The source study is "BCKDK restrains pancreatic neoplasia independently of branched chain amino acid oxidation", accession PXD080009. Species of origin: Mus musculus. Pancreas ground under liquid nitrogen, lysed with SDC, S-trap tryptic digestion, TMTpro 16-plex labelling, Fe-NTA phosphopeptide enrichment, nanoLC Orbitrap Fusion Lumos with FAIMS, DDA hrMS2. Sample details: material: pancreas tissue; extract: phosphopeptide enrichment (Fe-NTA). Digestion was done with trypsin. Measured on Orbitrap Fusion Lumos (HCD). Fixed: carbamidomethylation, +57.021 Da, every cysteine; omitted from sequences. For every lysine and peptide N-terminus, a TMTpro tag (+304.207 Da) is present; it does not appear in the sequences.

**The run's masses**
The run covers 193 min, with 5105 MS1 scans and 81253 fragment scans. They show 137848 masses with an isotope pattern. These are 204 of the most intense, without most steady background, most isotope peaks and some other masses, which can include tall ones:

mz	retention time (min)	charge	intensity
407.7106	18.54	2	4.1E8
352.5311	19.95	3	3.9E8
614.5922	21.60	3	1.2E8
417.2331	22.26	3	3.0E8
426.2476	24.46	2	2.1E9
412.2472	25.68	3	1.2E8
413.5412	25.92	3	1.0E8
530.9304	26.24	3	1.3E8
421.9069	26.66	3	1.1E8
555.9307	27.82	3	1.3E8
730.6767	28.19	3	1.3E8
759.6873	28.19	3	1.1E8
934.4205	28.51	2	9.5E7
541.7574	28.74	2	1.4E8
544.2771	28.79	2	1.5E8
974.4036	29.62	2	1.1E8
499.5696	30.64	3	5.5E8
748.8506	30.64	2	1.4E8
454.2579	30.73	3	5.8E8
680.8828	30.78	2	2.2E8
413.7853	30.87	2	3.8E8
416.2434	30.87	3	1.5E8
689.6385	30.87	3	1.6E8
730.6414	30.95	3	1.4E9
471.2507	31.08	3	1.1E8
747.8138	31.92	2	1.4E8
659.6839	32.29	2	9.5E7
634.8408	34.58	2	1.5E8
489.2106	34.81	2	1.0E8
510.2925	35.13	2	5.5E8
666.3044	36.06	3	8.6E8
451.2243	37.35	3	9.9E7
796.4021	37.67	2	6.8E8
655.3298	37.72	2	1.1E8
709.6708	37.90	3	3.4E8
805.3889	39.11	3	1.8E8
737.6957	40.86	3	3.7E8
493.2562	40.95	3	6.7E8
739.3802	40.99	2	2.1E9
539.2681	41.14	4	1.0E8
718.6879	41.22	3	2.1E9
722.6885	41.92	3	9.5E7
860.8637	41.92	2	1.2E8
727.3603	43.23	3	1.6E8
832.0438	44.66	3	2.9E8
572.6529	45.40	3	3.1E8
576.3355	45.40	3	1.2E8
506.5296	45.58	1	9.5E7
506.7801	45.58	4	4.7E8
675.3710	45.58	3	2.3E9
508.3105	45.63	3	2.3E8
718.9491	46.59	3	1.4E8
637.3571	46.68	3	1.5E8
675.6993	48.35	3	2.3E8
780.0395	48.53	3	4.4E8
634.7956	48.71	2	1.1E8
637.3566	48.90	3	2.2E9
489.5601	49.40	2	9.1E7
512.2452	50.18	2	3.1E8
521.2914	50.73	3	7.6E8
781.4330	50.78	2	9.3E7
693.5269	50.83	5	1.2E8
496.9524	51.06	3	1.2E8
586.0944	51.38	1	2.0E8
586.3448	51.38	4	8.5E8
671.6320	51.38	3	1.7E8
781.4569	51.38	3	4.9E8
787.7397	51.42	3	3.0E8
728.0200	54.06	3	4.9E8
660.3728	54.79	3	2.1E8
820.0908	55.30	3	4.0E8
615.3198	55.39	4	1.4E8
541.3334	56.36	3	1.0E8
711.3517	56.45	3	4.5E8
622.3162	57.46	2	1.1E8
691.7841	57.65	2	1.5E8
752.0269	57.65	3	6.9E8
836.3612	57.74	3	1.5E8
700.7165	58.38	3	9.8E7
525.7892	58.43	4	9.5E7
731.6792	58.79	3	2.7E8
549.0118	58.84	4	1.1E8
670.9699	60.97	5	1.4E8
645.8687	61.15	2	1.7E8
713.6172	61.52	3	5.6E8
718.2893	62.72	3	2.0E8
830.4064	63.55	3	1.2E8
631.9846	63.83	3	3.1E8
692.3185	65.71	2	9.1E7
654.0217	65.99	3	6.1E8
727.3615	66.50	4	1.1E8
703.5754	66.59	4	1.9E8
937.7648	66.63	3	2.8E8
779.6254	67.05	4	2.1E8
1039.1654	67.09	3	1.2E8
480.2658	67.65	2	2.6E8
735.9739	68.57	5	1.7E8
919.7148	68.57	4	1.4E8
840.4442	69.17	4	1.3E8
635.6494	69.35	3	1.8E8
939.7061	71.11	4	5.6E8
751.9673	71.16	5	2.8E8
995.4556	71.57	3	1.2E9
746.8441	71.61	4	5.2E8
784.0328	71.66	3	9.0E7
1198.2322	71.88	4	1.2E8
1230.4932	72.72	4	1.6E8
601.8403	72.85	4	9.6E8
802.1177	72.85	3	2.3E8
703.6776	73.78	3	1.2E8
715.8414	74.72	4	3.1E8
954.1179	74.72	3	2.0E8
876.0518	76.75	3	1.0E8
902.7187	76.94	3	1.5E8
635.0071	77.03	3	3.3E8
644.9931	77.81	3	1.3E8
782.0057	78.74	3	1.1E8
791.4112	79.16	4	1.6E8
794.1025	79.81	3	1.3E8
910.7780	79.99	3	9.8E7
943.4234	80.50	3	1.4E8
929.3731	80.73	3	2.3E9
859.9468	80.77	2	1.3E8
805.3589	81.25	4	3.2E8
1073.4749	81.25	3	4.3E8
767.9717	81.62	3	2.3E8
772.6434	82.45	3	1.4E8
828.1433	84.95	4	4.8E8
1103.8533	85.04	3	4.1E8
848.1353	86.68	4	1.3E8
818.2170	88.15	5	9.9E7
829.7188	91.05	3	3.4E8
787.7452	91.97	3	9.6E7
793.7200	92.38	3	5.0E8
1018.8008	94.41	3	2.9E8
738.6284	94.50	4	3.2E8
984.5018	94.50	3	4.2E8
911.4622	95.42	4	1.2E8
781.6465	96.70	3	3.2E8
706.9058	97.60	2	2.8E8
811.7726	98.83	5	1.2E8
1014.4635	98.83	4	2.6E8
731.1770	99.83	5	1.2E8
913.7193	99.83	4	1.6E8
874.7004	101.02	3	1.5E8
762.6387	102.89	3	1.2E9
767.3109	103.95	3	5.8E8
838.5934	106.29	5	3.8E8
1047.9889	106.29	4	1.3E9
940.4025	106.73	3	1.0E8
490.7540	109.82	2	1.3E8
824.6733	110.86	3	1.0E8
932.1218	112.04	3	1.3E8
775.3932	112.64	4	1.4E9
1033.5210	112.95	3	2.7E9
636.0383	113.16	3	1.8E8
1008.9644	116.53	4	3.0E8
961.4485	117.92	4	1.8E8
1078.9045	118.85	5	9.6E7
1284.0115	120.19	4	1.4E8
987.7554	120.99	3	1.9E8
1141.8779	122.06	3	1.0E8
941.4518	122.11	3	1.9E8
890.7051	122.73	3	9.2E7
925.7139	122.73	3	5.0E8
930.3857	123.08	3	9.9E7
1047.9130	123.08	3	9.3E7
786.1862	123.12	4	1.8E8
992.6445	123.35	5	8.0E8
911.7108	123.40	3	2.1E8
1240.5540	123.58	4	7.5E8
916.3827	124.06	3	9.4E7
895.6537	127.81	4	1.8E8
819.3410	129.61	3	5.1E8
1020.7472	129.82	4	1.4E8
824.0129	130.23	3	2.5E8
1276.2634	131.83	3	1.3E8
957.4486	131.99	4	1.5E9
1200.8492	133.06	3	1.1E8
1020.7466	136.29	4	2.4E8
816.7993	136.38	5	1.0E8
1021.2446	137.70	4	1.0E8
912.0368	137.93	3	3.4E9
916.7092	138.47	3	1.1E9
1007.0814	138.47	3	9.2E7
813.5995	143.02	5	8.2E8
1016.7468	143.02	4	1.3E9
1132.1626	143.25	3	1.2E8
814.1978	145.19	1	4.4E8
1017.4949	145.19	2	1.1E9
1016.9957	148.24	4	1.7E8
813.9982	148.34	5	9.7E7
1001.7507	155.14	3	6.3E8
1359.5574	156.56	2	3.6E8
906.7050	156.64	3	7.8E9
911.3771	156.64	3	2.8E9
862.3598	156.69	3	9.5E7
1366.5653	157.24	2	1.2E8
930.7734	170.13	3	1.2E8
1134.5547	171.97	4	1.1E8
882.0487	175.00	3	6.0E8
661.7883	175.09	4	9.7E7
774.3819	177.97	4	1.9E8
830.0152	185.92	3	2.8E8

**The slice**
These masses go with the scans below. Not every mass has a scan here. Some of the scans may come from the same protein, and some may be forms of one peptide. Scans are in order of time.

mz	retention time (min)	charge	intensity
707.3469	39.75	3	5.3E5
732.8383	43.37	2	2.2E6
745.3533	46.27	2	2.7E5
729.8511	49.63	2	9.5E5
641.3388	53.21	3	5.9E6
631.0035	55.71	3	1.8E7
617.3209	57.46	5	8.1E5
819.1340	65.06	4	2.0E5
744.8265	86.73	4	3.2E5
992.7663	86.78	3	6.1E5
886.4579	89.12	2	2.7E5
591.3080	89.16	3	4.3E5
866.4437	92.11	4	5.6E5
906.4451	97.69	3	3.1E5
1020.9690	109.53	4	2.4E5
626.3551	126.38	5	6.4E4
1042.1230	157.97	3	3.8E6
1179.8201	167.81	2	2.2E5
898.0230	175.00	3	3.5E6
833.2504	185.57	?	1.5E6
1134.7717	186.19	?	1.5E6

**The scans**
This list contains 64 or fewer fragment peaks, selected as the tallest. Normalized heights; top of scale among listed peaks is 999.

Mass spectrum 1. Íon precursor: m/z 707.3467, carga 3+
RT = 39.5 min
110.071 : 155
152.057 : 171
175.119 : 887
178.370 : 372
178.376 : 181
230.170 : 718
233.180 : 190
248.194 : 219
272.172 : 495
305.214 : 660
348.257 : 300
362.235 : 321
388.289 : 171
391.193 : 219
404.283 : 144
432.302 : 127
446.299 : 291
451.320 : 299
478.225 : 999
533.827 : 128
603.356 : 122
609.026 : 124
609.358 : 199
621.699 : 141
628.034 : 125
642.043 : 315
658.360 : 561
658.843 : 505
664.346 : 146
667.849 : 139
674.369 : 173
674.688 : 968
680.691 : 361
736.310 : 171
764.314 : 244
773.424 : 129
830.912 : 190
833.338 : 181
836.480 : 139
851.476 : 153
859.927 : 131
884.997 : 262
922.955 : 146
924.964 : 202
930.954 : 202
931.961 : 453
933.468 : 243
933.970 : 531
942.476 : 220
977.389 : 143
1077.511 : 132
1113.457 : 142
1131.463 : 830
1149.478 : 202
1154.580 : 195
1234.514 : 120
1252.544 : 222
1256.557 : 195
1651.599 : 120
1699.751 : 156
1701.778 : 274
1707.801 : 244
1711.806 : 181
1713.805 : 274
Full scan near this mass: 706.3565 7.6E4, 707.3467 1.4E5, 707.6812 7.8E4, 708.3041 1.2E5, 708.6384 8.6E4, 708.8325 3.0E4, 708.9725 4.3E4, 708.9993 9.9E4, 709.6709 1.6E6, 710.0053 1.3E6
Best candidate: GPKPGSGS[Phospho]GGGDSSER - 85%
Source protein: Protein FAM83H (Fam83h, Q148V8)
Marked peaks: 175.119: y1, 305.214: whole tag, 362.235: b1, 391.193: y3, 446.299: b3²⁺, 478.225: y4, 674.688: p-H3PO4³⁺, 764.314: y8, 830.912: y15-H3PO4²⁺, 833.338: y9-H3PO4, 977.389: y11-H3PO4, 1131.463: y13-H3PO4

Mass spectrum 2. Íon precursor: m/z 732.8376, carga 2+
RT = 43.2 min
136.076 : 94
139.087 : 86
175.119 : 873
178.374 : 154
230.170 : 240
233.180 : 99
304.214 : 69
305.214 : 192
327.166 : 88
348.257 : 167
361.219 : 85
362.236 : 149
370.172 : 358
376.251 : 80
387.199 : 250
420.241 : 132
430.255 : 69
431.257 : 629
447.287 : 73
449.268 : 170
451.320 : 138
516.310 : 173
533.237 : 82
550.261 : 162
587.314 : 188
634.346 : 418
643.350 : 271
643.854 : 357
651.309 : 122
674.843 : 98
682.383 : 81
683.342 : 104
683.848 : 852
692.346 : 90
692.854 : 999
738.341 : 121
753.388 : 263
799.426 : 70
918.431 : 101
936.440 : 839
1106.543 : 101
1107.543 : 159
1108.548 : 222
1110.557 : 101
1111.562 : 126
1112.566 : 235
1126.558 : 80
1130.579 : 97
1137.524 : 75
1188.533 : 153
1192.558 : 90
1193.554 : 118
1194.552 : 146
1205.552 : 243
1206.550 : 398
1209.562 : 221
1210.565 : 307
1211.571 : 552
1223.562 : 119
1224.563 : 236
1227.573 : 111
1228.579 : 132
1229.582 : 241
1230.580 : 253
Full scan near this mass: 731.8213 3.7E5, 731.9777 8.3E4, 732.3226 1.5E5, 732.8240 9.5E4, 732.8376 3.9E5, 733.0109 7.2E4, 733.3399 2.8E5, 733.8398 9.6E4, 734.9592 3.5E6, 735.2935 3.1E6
Best candidate: GS[Phospho]PTSTYPDR - 98%
Source protein: Protein FAM83H (Fam83h, Q148V8)
Marked peaks: 136.076: imm(Y), 175.119: y1, 305.214: whole tag, 362.236: b1, 370.172: y3-NH3, 387.199: y3, 431.257: b2-H3PO4, 533.237: y4-NH3, 550.261: y4, 651.309: y5, 683.848: p-H3PO4²⁺, 738.341: y6, 918.431: y8-H2O, 936.440: y8

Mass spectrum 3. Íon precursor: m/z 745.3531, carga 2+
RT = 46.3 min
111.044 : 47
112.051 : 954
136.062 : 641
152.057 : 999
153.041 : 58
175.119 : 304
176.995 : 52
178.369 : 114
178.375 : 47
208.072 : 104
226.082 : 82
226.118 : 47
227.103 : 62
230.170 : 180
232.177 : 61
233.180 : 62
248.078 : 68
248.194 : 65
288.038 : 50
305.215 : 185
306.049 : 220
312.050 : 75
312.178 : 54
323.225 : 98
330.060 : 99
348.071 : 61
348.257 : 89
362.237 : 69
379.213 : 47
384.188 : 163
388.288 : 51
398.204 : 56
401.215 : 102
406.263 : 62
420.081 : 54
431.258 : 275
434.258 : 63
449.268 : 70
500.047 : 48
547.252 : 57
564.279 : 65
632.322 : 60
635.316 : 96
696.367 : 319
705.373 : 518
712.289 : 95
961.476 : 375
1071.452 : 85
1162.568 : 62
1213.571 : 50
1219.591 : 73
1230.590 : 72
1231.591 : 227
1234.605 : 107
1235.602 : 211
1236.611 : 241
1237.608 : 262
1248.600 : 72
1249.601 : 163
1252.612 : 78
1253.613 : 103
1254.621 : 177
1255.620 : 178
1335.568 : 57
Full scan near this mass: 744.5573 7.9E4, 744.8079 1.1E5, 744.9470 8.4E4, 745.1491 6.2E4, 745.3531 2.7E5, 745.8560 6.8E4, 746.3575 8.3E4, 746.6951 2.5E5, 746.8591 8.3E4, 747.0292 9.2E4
Best candidate: GS[Phospho]PTQAYPER - 98%
Source protein: Protein FAM83H (Fam83h, Q148V8)
Marked peaks: 175.119: y1, 305.215: whole tag, 362.237: b1, 384.188: y3-NH3, 401.215: y3, 431.258: b2-H3PO4, 547.252: y4-NH3, 564.279: y4, 635.316: y5, 696.367: p-H3PO4²⁺, 961.476: y8

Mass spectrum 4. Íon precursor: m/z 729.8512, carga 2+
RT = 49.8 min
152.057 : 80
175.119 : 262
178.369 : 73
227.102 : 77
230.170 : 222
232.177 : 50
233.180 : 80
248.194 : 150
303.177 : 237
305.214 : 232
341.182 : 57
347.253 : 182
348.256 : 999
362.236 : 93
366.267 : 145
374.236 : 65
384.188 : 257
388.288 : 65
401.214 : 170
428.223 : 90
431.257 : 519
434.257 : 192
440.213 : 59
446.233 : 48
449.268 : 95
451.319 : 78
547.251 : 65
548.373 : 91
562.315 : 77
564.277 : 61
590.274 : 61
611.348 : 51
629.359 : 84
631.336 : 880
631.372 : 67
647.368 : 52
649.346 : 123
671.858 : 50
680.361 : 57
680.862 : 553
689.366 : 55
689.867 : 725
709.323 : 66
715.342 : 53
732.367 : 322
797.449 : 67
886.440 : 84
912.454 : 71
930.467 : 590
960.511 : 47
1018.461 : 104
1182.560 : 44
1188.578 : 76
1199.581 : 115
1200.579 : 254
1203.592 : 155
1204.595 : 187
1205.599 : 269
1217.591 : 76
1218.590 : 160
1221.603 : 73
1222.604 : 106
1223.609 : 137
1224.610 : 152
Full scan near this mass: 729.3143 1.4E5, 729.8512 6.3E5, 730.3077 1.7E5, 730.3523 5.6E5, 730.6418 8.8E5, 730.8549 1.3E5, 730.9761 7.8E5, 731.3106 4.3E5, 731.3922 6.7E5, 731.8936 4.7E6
Best candidate: GS[Phospho]PTPAYPER - 99%
Source protein: Protein FAM83H (Fam83h, Q148V8)
Marked peaks: 175.119: y1, 305.214: whole tag, 362.236: b1, 384.188: y3-NH3, 401.214: y3, 431.257: b2-H3PO4, 547.251: y4-NH3, 564.277: y4, 629.359: b4-H3PO4, 680.862: p-H3PO4²⁺, 709.323: b4-H2O, 715.342: y6-NH3, 732.367: y6, 797.449: b6-H3PO4, 912.454: y8-H2O, 930.467: y8, 960.511: b7-H3PO4

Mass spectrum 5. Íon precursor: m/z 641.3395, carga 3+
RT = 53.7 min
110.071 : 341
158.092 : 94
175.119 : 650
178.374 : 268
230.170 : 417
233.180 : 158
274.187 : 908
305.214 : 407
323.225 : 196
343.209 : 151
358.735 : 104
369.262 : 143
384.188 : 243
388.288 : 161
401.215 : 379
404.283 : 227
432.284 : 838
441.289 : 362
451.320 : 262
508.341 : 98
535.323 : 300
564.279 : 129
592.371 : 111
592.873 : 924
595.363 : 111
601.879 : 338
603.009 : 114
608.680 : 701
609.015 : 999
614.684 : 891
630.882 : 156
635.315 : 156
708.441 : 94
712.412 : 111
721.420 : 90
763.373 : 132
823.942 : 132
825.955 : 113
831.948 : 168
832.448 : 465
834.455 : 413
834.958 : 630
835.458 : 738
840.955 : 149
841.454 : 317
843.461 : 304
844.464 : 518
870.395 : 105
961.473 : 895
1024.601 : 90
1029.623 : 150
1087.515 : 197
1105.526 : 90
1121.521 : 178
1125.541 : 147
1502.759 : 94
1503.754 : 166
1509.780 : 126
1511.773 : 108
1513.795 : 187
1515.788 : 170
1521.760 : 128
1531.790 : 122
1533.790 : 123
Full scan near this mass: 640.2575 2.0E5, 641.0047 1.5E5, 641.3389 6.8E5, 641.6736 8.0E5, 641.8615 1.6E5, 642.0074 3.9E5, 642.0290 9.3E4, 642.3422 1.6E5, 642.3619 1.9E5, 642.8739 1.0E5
Against scan 3, the neutral mass is about 432.31 Da heavier. Recurring here: scan 3's y1, y3, y4, y5 and y8.
Best candidate: KGS[Phospho]PTQAYPER - 99%
Source protein: Protein FAM83H (Fam83h, Q148V8)
Marked peaks: 158.092: y1-NH3, 175.119: y1, 305.214: whole tag, 369.262: b1²⁺, 384.188: y3-NH3, 401.215: y3, 432.284: b3-H3PO4²⁺, 564.279: y4, 595.363: b6-H3PO4²⁺, 608.680: p-H3PO4³⁺, 609.015: p-H3PO4³⁺ iso1, 630.882: b7-H3PO4²⁺, 635.315: y5, 712.412: b8-H3PO4²⁺, 763.373: y6, 961.473: y8, 1087.515: y10-H3PO4

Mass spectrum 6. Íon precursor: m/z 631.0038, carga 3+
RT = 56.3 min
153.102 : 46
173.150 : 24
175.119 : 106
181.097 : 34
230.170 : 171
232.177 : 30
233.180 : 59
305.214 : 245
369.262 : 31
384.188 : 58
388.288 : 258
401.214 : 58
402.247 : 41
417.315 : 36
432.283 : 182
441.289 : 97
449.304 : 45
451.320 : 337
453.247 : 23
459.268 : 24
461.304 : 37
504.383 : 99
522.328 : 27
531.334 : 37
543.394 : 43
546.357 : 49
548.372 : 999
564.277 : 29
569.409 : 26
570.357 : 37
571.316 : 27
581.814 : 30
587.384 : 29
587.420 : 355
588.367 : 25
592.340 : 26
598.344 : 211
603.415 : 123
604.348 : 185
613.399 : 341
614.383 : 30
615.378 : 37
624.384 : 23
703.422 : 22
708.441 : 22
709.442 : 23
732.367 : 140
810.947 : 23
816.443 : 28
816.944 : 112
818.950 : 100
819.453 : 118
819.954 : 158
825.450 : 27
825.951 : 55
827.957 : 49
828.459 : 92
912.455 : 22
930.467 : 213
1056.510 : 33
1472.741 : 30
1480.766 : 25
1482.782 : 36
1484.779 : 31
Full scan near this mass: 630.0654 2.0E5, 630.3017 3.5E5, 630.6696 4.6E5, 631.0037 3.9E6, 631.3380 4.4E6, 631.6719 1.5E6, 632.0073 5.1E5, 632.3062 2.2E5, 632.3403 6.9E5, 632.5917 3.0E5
Compared with scan 4, the neutral mass is about 432.30 Da heavier. The peaks in common include scan 4's y1, y3, y4, y6 and y8.
Best candidate: KGS[Phospho]PTPAYPER - 98%
Source protein: Protein FAM83H (Fam83h, Q148V8)
Marked peaks: 175.119: y1, 305.214: whole tag, 369.262: b1²⁺, 384.188: y3-NH3, 401.214: y3, 432.283: b3-H3PO4²⁺, 531.334: b5-H3PO4²⁺, 564.277: y4, 571.316: b5-H2O²⁺, 598.344: p-H3PO4³⁺, 615.378: b7-H3PO4²⁺, 732.367: y6, 912.455: y8-H2O, 930.467: y8, 1056.510: y10-H3PO4

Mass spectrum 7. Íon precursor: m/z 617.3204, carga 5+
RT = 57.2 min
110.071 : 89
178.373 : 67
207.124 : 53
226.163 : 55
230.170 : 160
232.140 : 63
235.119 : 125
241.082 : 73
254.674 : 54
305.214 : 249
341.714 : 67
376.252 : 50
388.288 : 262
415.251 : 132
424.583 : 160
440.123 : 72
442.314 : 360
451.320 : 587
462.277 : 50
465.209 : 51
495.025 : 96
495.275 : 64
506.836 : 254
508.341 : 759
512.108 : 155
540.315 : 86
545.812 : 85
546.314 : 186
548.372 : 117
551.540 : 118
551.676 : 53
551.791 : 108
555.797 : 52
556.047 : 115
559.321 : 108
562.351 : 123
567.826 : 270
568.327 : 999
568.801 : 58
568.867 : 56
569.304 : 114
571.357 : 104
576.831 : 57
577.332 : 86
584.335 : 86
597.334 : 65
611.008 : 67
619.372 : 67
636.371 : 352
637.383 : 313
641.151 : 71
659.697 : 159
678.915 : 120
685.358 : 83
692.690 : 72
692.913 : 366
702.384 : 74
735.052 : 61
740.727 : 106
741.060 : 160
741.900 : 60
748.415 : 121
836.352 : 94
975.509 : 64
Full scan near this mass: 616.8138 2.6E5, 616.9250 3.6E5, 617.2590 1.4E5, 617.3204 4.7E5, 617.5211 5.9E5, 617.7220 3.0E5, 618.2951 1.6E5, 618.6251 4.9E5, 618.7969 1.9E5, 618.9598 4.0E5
Best candidate: AAGS[Phospho]KEHIPHTEQQDQEGK - 90%
Source protein: SPARC-like protein 1 (Sparcl1, P70663)
Marked peaks: 110.071: imm(H), 226.163: y1²⁺, 254.674: y2²⁺, 305.214: whole tag, 376.252: b1, 451.320: y1, 465.209: internal PHTE, 508.341: y2, 568.801: y7²⁺, 619.372: y3-H2O, 636.371: b7-H3PO4²⁺, 637.383: y3, 685.358: b7²⁺, 692.913: b8-H3PO4²⁺, 741.900: b8²⁺, 748.415: y4-NH3

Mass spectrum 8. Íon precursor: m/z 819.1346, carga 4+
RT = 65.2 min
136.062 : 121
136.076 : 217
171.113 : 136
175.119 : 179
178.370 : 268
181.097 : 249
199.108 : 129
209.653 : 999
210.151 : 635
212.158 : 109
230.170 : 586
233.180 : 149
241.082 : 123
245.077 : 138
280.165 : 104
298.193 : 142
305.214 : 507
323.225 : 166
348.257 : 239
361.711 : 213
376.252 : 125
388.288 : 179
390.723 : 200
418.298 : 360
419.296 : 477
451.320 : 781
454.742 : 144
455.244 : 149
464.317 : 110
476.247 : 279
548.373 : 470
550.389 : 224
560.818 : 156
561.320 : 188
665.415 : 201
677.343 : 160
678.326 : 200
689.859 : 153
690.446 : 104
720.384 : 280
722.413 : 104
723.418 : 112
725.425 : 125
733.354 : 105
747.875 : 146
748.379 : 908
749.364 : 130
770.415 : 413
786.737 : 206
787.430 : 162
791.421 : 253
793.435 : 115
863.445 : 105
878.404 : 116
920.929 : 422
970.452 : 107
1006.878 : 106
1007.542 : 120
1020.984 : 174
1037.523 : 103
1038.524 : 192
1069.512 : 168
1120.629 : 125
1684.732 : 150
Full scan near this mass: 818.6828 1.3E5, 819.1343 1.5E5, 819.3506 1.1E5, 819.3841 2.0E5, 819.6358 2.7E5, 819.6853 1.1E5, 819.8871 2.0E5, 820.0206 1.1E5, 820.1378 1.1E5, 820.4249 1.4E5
Best candidate: unidentified

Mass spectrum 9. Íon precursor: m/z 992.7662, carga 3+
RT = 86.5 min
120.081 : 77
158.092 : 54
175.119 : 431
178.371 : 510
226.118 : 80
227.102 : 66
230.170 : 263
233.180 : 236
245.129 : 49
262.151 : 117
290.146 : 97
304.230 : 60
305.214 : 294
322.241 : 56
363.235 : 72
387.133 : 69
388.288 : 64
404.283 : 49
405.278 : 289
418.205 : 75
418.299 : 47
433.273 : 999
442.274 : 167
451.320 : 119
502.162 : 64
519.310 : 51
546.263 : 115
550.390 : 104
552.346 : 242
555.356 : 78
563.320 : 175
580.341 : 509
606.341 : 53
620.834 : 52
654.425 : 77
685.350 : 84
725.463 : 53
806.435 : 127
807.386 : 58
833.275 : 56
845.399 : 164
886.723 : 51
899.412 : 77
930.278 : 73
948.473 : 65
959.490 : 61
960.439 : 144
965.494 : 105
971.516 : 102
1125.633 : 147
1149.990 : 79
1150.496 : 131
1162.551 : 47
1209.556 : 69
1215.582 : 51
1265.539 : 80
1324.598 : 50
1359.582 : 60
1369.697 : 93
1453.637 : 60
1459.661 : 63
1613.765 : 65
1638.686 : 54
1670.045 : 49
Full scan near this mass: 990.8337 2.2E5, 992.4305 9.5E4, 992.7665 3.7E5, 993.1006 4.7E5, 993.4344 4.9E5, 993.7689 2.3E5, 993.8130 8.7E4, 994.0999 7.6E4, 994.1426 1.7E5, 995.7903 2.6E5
Best candidate: QFPECDS[Phospho]DEDEDFKQQDR - 99%
Source protein: Septin-5 (Septin5, Q9Z2Q6)
Marked peaks: 120.081: imm(F), 158.092: y1-NH3, 175.119: y1, 227.102: internal PE, 245.129: internal FP, 290.146: y2, 305.214: whole tag, 387.133: internal PEC, 405.278: a1, 418.205: y3, 433.273: b1, 502.162: internal PECD, 546.263: y4, 552.346: a2, 563.320: y6²⁺, 580.341: b2, 620.834: y7²⁺, 685.350: y8²⁺, 806.435: b4, 807.386: y10²⁺, 899.412: y12-H3PO4²⁺, 1125.633: y6, 1149.990: y16-H3PO4²⁺, 1150.496: y16-H3PO4²⁺ iso1, 1265.539: b8-H3PO4, 1369.697: y8, 1613.765: y10

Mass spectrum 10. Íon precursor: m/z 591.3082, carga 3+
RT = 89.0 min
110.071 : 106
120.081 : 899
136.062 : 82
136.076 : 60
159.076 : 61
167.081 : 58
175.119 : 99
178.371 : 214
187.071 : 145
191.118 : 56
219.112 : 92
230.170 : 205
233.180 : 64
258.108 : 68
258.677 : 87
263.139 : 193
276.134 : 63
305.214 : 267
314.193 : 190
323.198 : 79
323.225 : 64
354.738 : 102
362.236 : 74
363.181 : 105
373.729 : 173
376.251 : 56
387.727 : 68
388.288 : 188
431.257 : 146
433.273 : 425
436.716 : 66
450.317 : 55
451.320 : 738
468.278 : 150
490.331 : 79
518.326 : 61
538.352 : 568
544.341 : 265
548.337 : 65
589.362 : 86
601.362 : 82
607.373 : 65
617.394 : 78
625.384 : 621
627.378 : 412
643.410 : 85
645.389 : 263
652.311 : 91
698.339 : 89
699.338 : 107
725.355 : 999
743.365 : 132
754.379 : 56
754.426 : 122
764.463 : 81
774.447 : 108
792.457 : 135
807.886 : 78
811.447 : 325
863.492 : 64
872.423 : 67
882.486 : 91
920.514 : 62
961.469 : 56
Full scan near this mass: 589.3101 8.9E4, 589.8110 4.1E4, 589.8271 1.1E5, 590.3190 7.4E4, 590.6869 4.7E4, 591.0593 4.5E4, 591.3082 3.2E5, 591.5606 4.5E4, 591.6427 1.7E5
Best candidate: GS[Phospho]LTFAGESSK - 99%
Source protein: Protein FAM83H (Fam83h, Q148V8)
Marked peaks: 120.081: imm(F), 159.076: internal GE-CO, 187.071: internal GE, 191.118: internal FA-CO, 219.112: internal FA, 258.108: internal AGE, 276.134: internal FAG, 305.214: whole tag, 362.236: b1, 431.257: b2-H3PO4, 451.320: y1, 538.352: y2, 544.341: b3-H3PO4, 607.373: y3-H2O, 625.384: y3, 645.389: b4-H3PO4, 725.355: b4-H2O, 743.365: b4, 754.426: y4, 792.457: b5-H3PO4, 811.447: y5, 863.492: b6-H3PO4, 872.423: b5-H2O, 882.486: y6, 920.514: b7-H3PO4, 961.469: b6

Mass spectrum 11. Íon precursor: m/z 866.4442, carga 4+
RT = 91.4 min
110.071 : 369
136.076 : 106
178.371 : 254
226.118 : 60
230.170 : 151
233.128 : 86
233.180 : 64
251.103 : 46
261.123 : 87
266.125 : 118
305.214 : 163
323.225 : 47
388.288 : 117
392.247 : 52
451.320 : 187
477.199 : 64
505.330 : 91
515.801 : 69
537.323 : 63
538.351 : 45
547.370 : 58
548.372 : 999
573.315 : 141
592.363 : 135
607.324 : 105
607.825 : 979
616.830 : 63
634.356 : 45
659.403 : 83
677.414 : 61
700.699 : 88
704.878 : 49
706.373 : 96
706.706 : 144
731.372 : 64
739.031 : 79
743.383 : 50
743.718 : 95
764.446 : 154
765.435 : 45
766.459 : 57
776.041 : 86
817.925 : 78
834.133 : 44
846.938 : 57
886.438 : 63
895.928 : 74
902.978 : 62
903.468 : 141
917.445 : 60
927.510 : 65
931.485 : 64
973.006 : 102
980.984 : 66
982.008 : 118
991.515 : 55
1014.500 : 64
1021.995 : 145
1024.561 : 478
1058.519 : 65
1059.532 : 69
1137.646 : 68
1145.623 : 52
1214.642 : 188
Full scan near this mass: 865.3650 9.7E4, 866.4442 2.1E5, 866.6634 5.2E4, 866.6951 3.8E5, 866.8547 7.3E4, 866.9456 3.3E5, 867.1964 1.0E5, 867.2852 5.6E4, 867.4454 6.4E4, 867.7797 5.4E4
Best candidate: SLSPQGRDS[Phospho]PPPEGLGTHQLPYSEPK - 99%
Source protein: Protein FAM83H (Fam83h, Q148V8)
Marked peaks: 110.071: imm(H), 136.076: imm(Y), 226.118: internal PQ, 233.128: internal PY-CO, 251.103: internal YS, 261.123: internal PY, 266.125: internal HQ, 305.214: whole tag, 392.247: b1, 451.320: y1, 477.199: internal PYSE, 505.330: b2, 515.801: b7²⁺, 548.372: y2, 573.315: b8²⁺, 592.363: b3, 607.825: b9-H3PO4²⁺, 659.403: y3-H2O, 677.414: y3, 704.878: b11-H3PO4²⁺, 764.446: y4, 776.041: b19³⁺, 817.925: b13-H3PO4²⁺, 902.978: b15-H3PO4²⁺, 927.510: y5, 931.485: b16-H3PO4²⁺, 982.008: b17-H3PO4²⁺, 1021.995: b17-H2O²⁺, 1024.561: y6, 1137.646: y7, 1145.623: b8, 1214.642: b9-H3PO4

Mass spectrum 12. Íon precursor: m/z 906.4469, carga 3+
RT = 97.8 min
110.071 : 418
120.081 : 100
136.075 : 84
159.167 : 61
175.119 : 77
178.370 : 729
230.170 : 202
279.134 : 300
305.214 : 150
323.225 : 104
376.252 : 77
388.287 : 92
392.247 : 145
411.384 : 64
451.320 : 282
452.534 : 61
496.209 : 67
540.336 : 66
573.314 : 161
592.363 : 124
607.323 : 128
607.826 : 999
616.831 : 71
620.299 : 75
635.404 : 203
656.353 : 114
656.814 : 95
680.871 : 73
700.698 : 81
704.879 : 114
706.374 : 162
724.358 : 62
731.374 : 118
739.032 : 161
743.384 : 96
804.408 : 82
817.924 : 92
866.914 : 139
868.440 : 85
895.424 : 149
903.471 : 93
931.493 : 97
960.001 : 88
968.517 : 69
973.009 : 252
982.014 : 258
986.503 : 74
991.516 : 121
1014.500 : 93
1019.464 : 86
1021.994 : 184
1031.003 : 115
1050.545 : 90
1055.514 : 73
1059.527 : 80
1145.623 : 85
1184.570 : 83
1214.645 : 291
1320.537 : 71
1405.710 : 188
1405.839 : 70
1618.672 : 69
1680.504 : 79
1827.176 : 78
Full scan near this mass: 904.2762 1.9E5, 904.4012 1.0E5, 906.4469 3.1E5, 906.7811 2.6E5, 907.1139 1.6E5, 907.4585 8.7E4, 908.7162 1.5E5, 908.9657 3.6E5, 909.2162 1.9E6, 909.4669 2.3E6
Compared with scan 11, the neutral mass is about 745.43 Da lighter. The peaks in common include that scan's b1, b3, b8 and b8²⁺. Moved by the same mass: scan 11's y6 to 279.134 (y2 here).
Best candidate: SLSPQGRDS[Phospho]PPPEGLGTHQLPY - 99%
Source protein: Protein FAM83H (Fam83h, Q148V8)
Marked peaks: 110.071: imm(H), 136.075: imm(Y), 279.134: y2, 305.214: whole tag, 392.247: b1, 573.314: b8²⁺, 592.363: b3, 607.826: b9-H3PO4²⁺, 656.353: b10-H3PO4²⁺, 656.814: b9²⁺, 704.879: b11-H3PO4²⁺, 817.924: b13-H3PO4²⁺, 866.914: b13²⁺, 895.424: b14²⁺, 931.493: b16-H3PO4²⁺, 982.014: b17-H3PO4²⁺, 1014.500: y19-H3PO4²⁺, 1021.994: b17-H2O²⁺, 1031.003: b17²⁺, 1050.545: b18-H3PO4²⁺, 1145.623: b8, 1214.645: b9-H3PO4, 1405.710: y13

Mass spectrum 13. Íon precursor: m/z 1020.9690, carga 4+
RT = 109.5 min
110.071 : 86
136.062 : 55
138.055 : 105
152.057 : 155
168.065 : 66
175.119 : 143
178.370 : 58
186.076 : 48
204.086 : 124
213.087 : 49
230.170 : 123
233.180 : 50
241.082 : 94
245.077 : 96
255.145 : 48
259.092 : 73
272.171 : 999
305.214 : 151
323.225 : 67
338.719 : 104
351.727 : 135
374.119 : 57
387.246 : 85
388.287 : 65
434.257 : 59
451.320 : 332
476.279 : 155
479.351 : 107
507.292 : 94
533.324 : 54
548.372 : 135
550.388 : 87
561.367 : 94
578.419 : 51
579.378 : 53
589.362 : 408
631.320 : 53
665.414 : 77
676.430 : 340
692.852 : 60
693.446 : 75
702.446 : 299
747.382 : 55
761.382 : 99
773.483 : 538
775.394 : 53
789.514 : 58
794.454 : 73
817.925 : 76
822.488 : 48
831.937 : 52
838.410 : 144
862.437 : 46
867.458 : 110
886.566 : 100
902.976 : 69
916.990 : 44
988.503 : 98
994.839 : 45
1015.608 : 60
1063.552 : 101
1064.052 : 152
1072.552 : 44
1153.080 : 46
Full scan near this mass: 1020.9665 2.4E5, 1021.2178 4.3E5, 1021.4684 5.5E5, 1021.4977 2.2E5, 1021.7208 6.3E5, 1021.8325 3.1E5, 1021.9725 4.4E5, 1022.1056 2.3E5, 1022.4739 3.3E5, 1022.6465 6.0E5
Best candidate: NGILAIEGTGS[Phospho]DVDDDMSGDEKQDNESNVDPR - 30%; else NGILAIEGTGSDVDDDMS[Phospho]GDEKQDNESNVDPR - 20%; else NGILAIEGTGSDVDDDMSGDEKQDNES[Phospho]NVDPR - 20%; else NGILAIEGT[Phospho]GSDVDDDMSGDEKQDNESNVDPR - 20%
Localization is not certain.
Source protein: Ubiquitin carboxyl-terminal hydrolase 9X (Usp9x, P70398)
Marked peaks (top candidate): 175.119: y1, 255.145: y2-NH3, 272.171: y2, 305.214: whole tag, 476.279: b2, 561.367: a3, 589.362: b3, 702.446: b4, 773.483: b5, 886.566: b6, 1015.608: b7

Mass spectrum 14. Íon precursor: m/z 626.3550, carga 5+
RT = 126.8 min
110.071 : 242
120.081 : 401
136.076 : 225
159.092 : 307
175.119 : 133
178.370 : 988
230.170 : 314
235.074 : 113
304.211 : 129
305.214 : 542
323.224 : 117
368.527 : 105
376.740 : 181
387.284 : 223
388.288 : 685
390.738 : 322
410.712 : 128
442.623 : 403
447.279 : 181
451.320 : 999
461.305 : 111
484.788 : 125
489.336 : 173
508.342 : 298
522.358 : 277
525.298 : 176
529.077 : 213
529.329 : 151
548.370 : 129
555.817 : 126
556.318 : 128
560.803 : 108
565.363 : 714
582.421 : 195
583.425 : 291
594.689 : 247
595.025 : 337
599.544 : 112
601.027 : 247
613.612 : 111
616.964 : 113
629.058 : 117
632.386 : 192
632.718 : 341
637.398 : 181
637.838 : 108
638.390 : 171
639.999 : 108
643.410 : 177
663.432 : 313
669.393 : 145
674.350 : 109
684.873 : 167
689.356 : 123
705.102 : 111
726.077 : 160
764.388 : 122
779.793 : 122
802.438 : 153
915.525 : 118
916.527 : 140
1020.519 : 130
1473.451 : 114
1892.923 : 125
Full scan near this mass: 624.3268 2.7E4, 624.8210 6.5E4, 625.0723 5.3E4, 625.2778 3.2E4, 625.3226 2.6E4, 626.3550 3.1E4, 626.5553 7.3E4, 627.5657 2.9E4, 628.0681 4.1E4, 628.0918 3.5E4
Best candidate: ALPGHLKPFETLLS[Phospho]QNQGGK - 60%; else ALPGHLKPFET[Phospho]LLSQNQGGK - 30%
Localization is not certain.
Source protein: Glutathione S-transferase P 2 (Gstp2, P46425) (or a close relative)
Marked peaks (top candidate): 110.071: imm(H), 120.081: imm(F), 305.214: whole tag, 390.738: b5²⁺, 442.623: b7³⁺, 447.279: b6²⁺, 451.320: y1, 489.336: b2, 508.342: y2, 565.363: y3, 638.390: b12³⁺, 643.410: b4, 663.432: b7²⁺

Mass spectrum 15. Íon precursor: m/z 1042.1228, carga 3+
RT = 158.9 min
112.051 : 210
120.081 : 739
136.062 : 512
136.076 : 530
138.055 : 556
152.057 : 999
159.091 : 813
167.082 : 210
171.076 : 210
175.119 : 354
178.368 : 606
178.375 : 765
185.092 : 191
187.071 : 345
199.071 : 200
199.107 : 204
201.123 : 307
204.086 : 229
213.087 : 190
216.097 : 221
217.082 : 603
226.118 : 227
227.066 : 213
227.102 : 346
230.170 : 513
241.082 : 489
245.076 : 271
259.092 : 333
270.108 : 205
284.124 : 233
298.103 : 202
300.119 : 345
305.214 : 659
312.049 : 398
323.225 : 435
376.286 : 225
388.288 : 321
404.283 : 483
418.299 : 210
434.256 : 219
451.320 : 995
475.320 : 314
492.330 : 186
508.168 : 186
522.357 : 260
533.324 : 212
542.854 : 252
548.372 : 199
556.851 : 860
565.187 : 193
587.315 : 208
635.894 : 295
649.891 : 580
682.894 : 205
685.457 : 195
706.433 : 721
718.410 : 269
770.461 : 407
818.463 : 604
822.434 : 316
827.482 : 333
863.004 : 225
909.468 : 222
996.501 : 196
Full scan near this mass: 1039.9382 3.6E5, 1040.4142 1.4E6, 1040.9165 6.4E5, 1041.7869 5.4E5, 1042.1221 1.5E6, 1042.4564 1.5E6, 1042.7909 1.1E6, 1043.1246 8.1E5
Best candidate: KFVEWLQNAEEES[Phospho]ES[Phospho]EGEES - 85%
Source protein: eIF5-mimic protein 1 (Bzw2, Q91VK1)
Marked peaks: 120.081: imm(F), 159.091: imm(W), 217.082: y2-H2O, 305.214: whole tag, 492.330: b3²⁺, 556.851: b4²⁺, 649.891: b5²⁺, 706.433: b6²⁺, 770.461: b7²⁺, 827.482: b8²⁺, 863.004: b9²⁺

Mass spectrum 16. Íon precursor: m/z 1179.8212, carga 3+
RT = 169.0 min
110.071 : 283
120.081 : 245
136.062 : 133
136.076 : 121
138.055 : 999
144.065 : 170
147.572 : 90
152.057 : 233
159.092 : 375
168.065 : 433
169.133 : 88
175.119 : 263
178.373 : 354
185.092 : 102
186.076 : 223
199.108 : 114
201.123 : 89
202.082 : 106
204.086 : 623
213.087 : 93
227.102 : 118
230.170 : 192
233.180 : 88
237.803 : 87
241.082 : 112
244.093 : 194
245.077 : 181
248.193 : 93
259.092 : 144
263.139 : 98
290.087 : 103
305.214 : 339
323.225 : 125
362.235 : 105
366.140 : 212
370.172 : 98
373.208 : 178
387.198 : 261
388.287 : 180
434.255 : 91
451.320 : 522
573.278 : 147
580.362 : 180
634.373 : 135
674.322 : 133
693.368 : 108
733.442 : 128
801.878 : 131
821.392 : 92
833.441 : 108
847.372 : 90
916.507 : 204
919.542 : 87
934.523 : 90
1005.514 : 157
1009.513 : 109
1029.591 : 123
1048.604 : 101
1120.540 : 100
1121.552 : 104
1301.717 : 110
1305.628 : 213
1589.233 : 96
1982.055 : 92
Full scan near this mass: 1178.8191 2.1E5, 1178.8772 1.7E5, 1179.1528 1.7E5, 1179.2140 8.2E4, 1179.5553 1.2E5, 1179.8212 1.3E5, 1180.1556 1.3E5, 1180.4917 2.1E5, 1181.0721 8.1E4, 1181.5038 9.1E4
Best candidate: GPTLS[Phospho]SSLMHS[Phospho]ESELDS[Phospho]DDAIFTWPDR - 15%; else GPTLSS[Phospho]SLMHS[Phospho]ESELDS[Phospho]DDAIFTWPDR - 10%; else GPTLS[Phospho]SSLMHSES[Phospho]ELDS[Phospho]DDAIFTWPDR - 5%; else GPTLS[Phospho]SSLMHS[Phospho]ES[Phospho]ELDSDDAIFTWPDR - 5%
Localization is not certain.
Source protein: Dyslexia-associated protein KIAA0319-like protein (Kiaa0319l, Q8K135), if the peptide is right
Marked peaks (top candidate): 110.071: imm(H), 120.081: imm(F), 159.092: imm(W), 175.119: y1, 305.214: whole tag, 362.235: b1, 370.172: y3-NH3, 387.198: y3, 573.278: y4, 674.322: y5, 821.392: y6, 916.507: b7-H3PO4, 1005.514: y8, 1029.591: b8-H3PO4, 1120.540: y9, 1121.552: y9 iso1

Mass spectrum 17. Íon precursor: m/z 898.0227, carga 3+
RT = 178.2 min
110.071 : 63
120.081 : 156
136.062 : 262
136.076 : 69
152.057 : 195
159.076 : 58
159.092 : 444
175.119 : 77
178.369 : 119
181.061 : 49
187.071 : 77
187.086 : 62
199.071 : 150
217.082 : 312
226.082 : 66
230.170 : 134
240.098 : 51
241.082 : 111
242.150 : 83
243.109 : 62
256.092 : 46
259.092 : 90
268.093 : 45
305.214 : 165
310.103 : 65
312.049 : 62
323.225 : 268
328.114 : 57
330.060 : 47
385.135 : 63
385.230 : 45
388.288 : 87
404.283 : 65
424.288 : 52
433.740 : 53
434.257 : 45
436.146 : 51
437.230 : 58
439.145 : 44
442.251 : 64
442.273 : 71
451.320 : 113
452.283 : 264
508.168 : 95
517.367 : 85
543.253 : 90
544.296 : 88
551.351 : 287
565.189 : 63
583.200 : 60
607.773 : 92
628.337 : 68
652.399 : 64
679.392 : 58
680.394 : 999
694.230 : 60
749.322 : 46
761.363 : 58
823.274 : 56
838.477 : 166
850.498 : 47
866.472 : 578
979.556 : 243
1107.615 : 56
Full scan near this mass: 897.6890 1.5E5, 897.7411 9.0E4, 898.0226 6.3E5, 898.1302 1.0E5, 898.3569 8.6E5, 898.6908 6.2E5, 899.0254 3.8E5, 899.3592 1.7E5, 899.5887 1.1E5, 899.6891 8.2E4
Best candidate: FVEWLQNAEEES[Phospho]ES[Phospho]EGEES - 40%; else FVEWLQNAEEES[Phospho]ESEGEES[Phospho] - 25%; else FVEWLQNAEEESES[Phospho]EGEES[Phospho] - 25%
Localization is not certain.
Source protein: eIF5-mimic protein 1 (Bzw2, Q91VK1)
Marked peaks (top candidate): 120.081: imm(F), 159.076: internal EG-CO, 159.092: imm(W), 187.071: internal EG, 217.082: y2-H2O, 241.082: internal EE-H2O, 242.150: internal LQ, 243.109: internal QN, 259.092: internal EE, 305.214: whole tag, 424.288: a1, 452.283: b1, 551.351: b2, 652.399: a3, 680.394: b3, 838.477: a4, 866.472: b4, 979.556: b5, 1107.615: b6

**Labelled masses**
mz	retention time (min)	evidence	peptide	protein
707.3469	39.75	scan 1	GPKPGSGS[Phospho]GGGDSSER	Fam83h
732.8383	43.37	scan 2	GS[Phospho]PTSTYPDR	Fam83h
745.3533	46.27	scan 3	GS[Phospho]PTQAYPER	Fam83h
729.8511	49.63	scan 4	GS[Phospho]PTPAYPER	Fam83h
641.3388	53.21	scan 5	KGS[Phospho]PTQAYPER	Fam83h
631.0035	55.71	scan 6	KGS[Phospho]PTPAYPER	Fam83h
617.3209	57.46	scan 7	AAGS[Phospho]KEHIPHTEQQDQEGK	Sparcl1
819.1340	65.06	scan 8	unknown	-
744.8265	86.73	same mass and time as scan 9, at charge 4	QFPECDS[Phospho]DEDEDFKQQDR	Septin5
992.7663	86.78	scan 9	QFPECDS[Phospho]DEDEDFKQQDR	Septin5
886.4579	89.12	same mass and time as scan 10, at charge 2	GS[Phospho]LTFAGESSK	Fam83h
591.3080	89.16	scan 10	GS[Phospho]LTFAGESSK	Fam83h
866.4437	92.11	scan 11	SLSPQGRDS[Phospho]PPPEGLGTHQLPYSEPK	Fam83h
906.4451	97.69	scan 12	SLSPQGRDS[Phospho]PPPEGLGTHQLPY	Fam83h
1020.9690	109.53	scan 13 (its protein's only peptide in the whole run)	NGILAIEGTGS[Phospho]DVDDDMSGDEKQDNESNVDPR (site uncertain)	Usp9x (rests on one peptide)
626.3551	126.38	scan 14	ALPGHLKPFETLLS[Phospho]QNQGGK (site uncertain)	Gstp2 (or a close relative)
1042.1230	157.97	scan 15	KFVEWLQNAEEES[Phospho]ES[Phospho]EGEES	Bzw2
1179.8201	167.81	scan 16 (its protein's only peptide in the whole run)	GPTLS[Phospho]SSLMHS[Phospho]ESELDS[Phospho]DDAIFTWPDR (only a guess)	Kiaa0319l, if the peptide is right (rests on one peptide)
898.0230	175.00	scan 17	FVEWLQNAEEES[Phospho]ES[Phospho]EGEES (site uncertain)	Bzw2
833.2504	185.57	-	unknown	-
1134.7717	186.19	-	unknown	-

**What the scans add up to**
- Scans 1, 2, 3, 4, 5, 6, 10, 11 and 12: 9 peptides of Protein FAM83H (Fam83h, Q148V8). These scans cover residues 632-647, 833-858, 869-879, 902-912, 936-945 and 969-979 of its 1209 residues.
- Scans 15 and 17: 2 peptides of eIF5-mimic protein 1 (Bzw2, Q91VK1). These scans cover residues 400-419 of its 419 residues.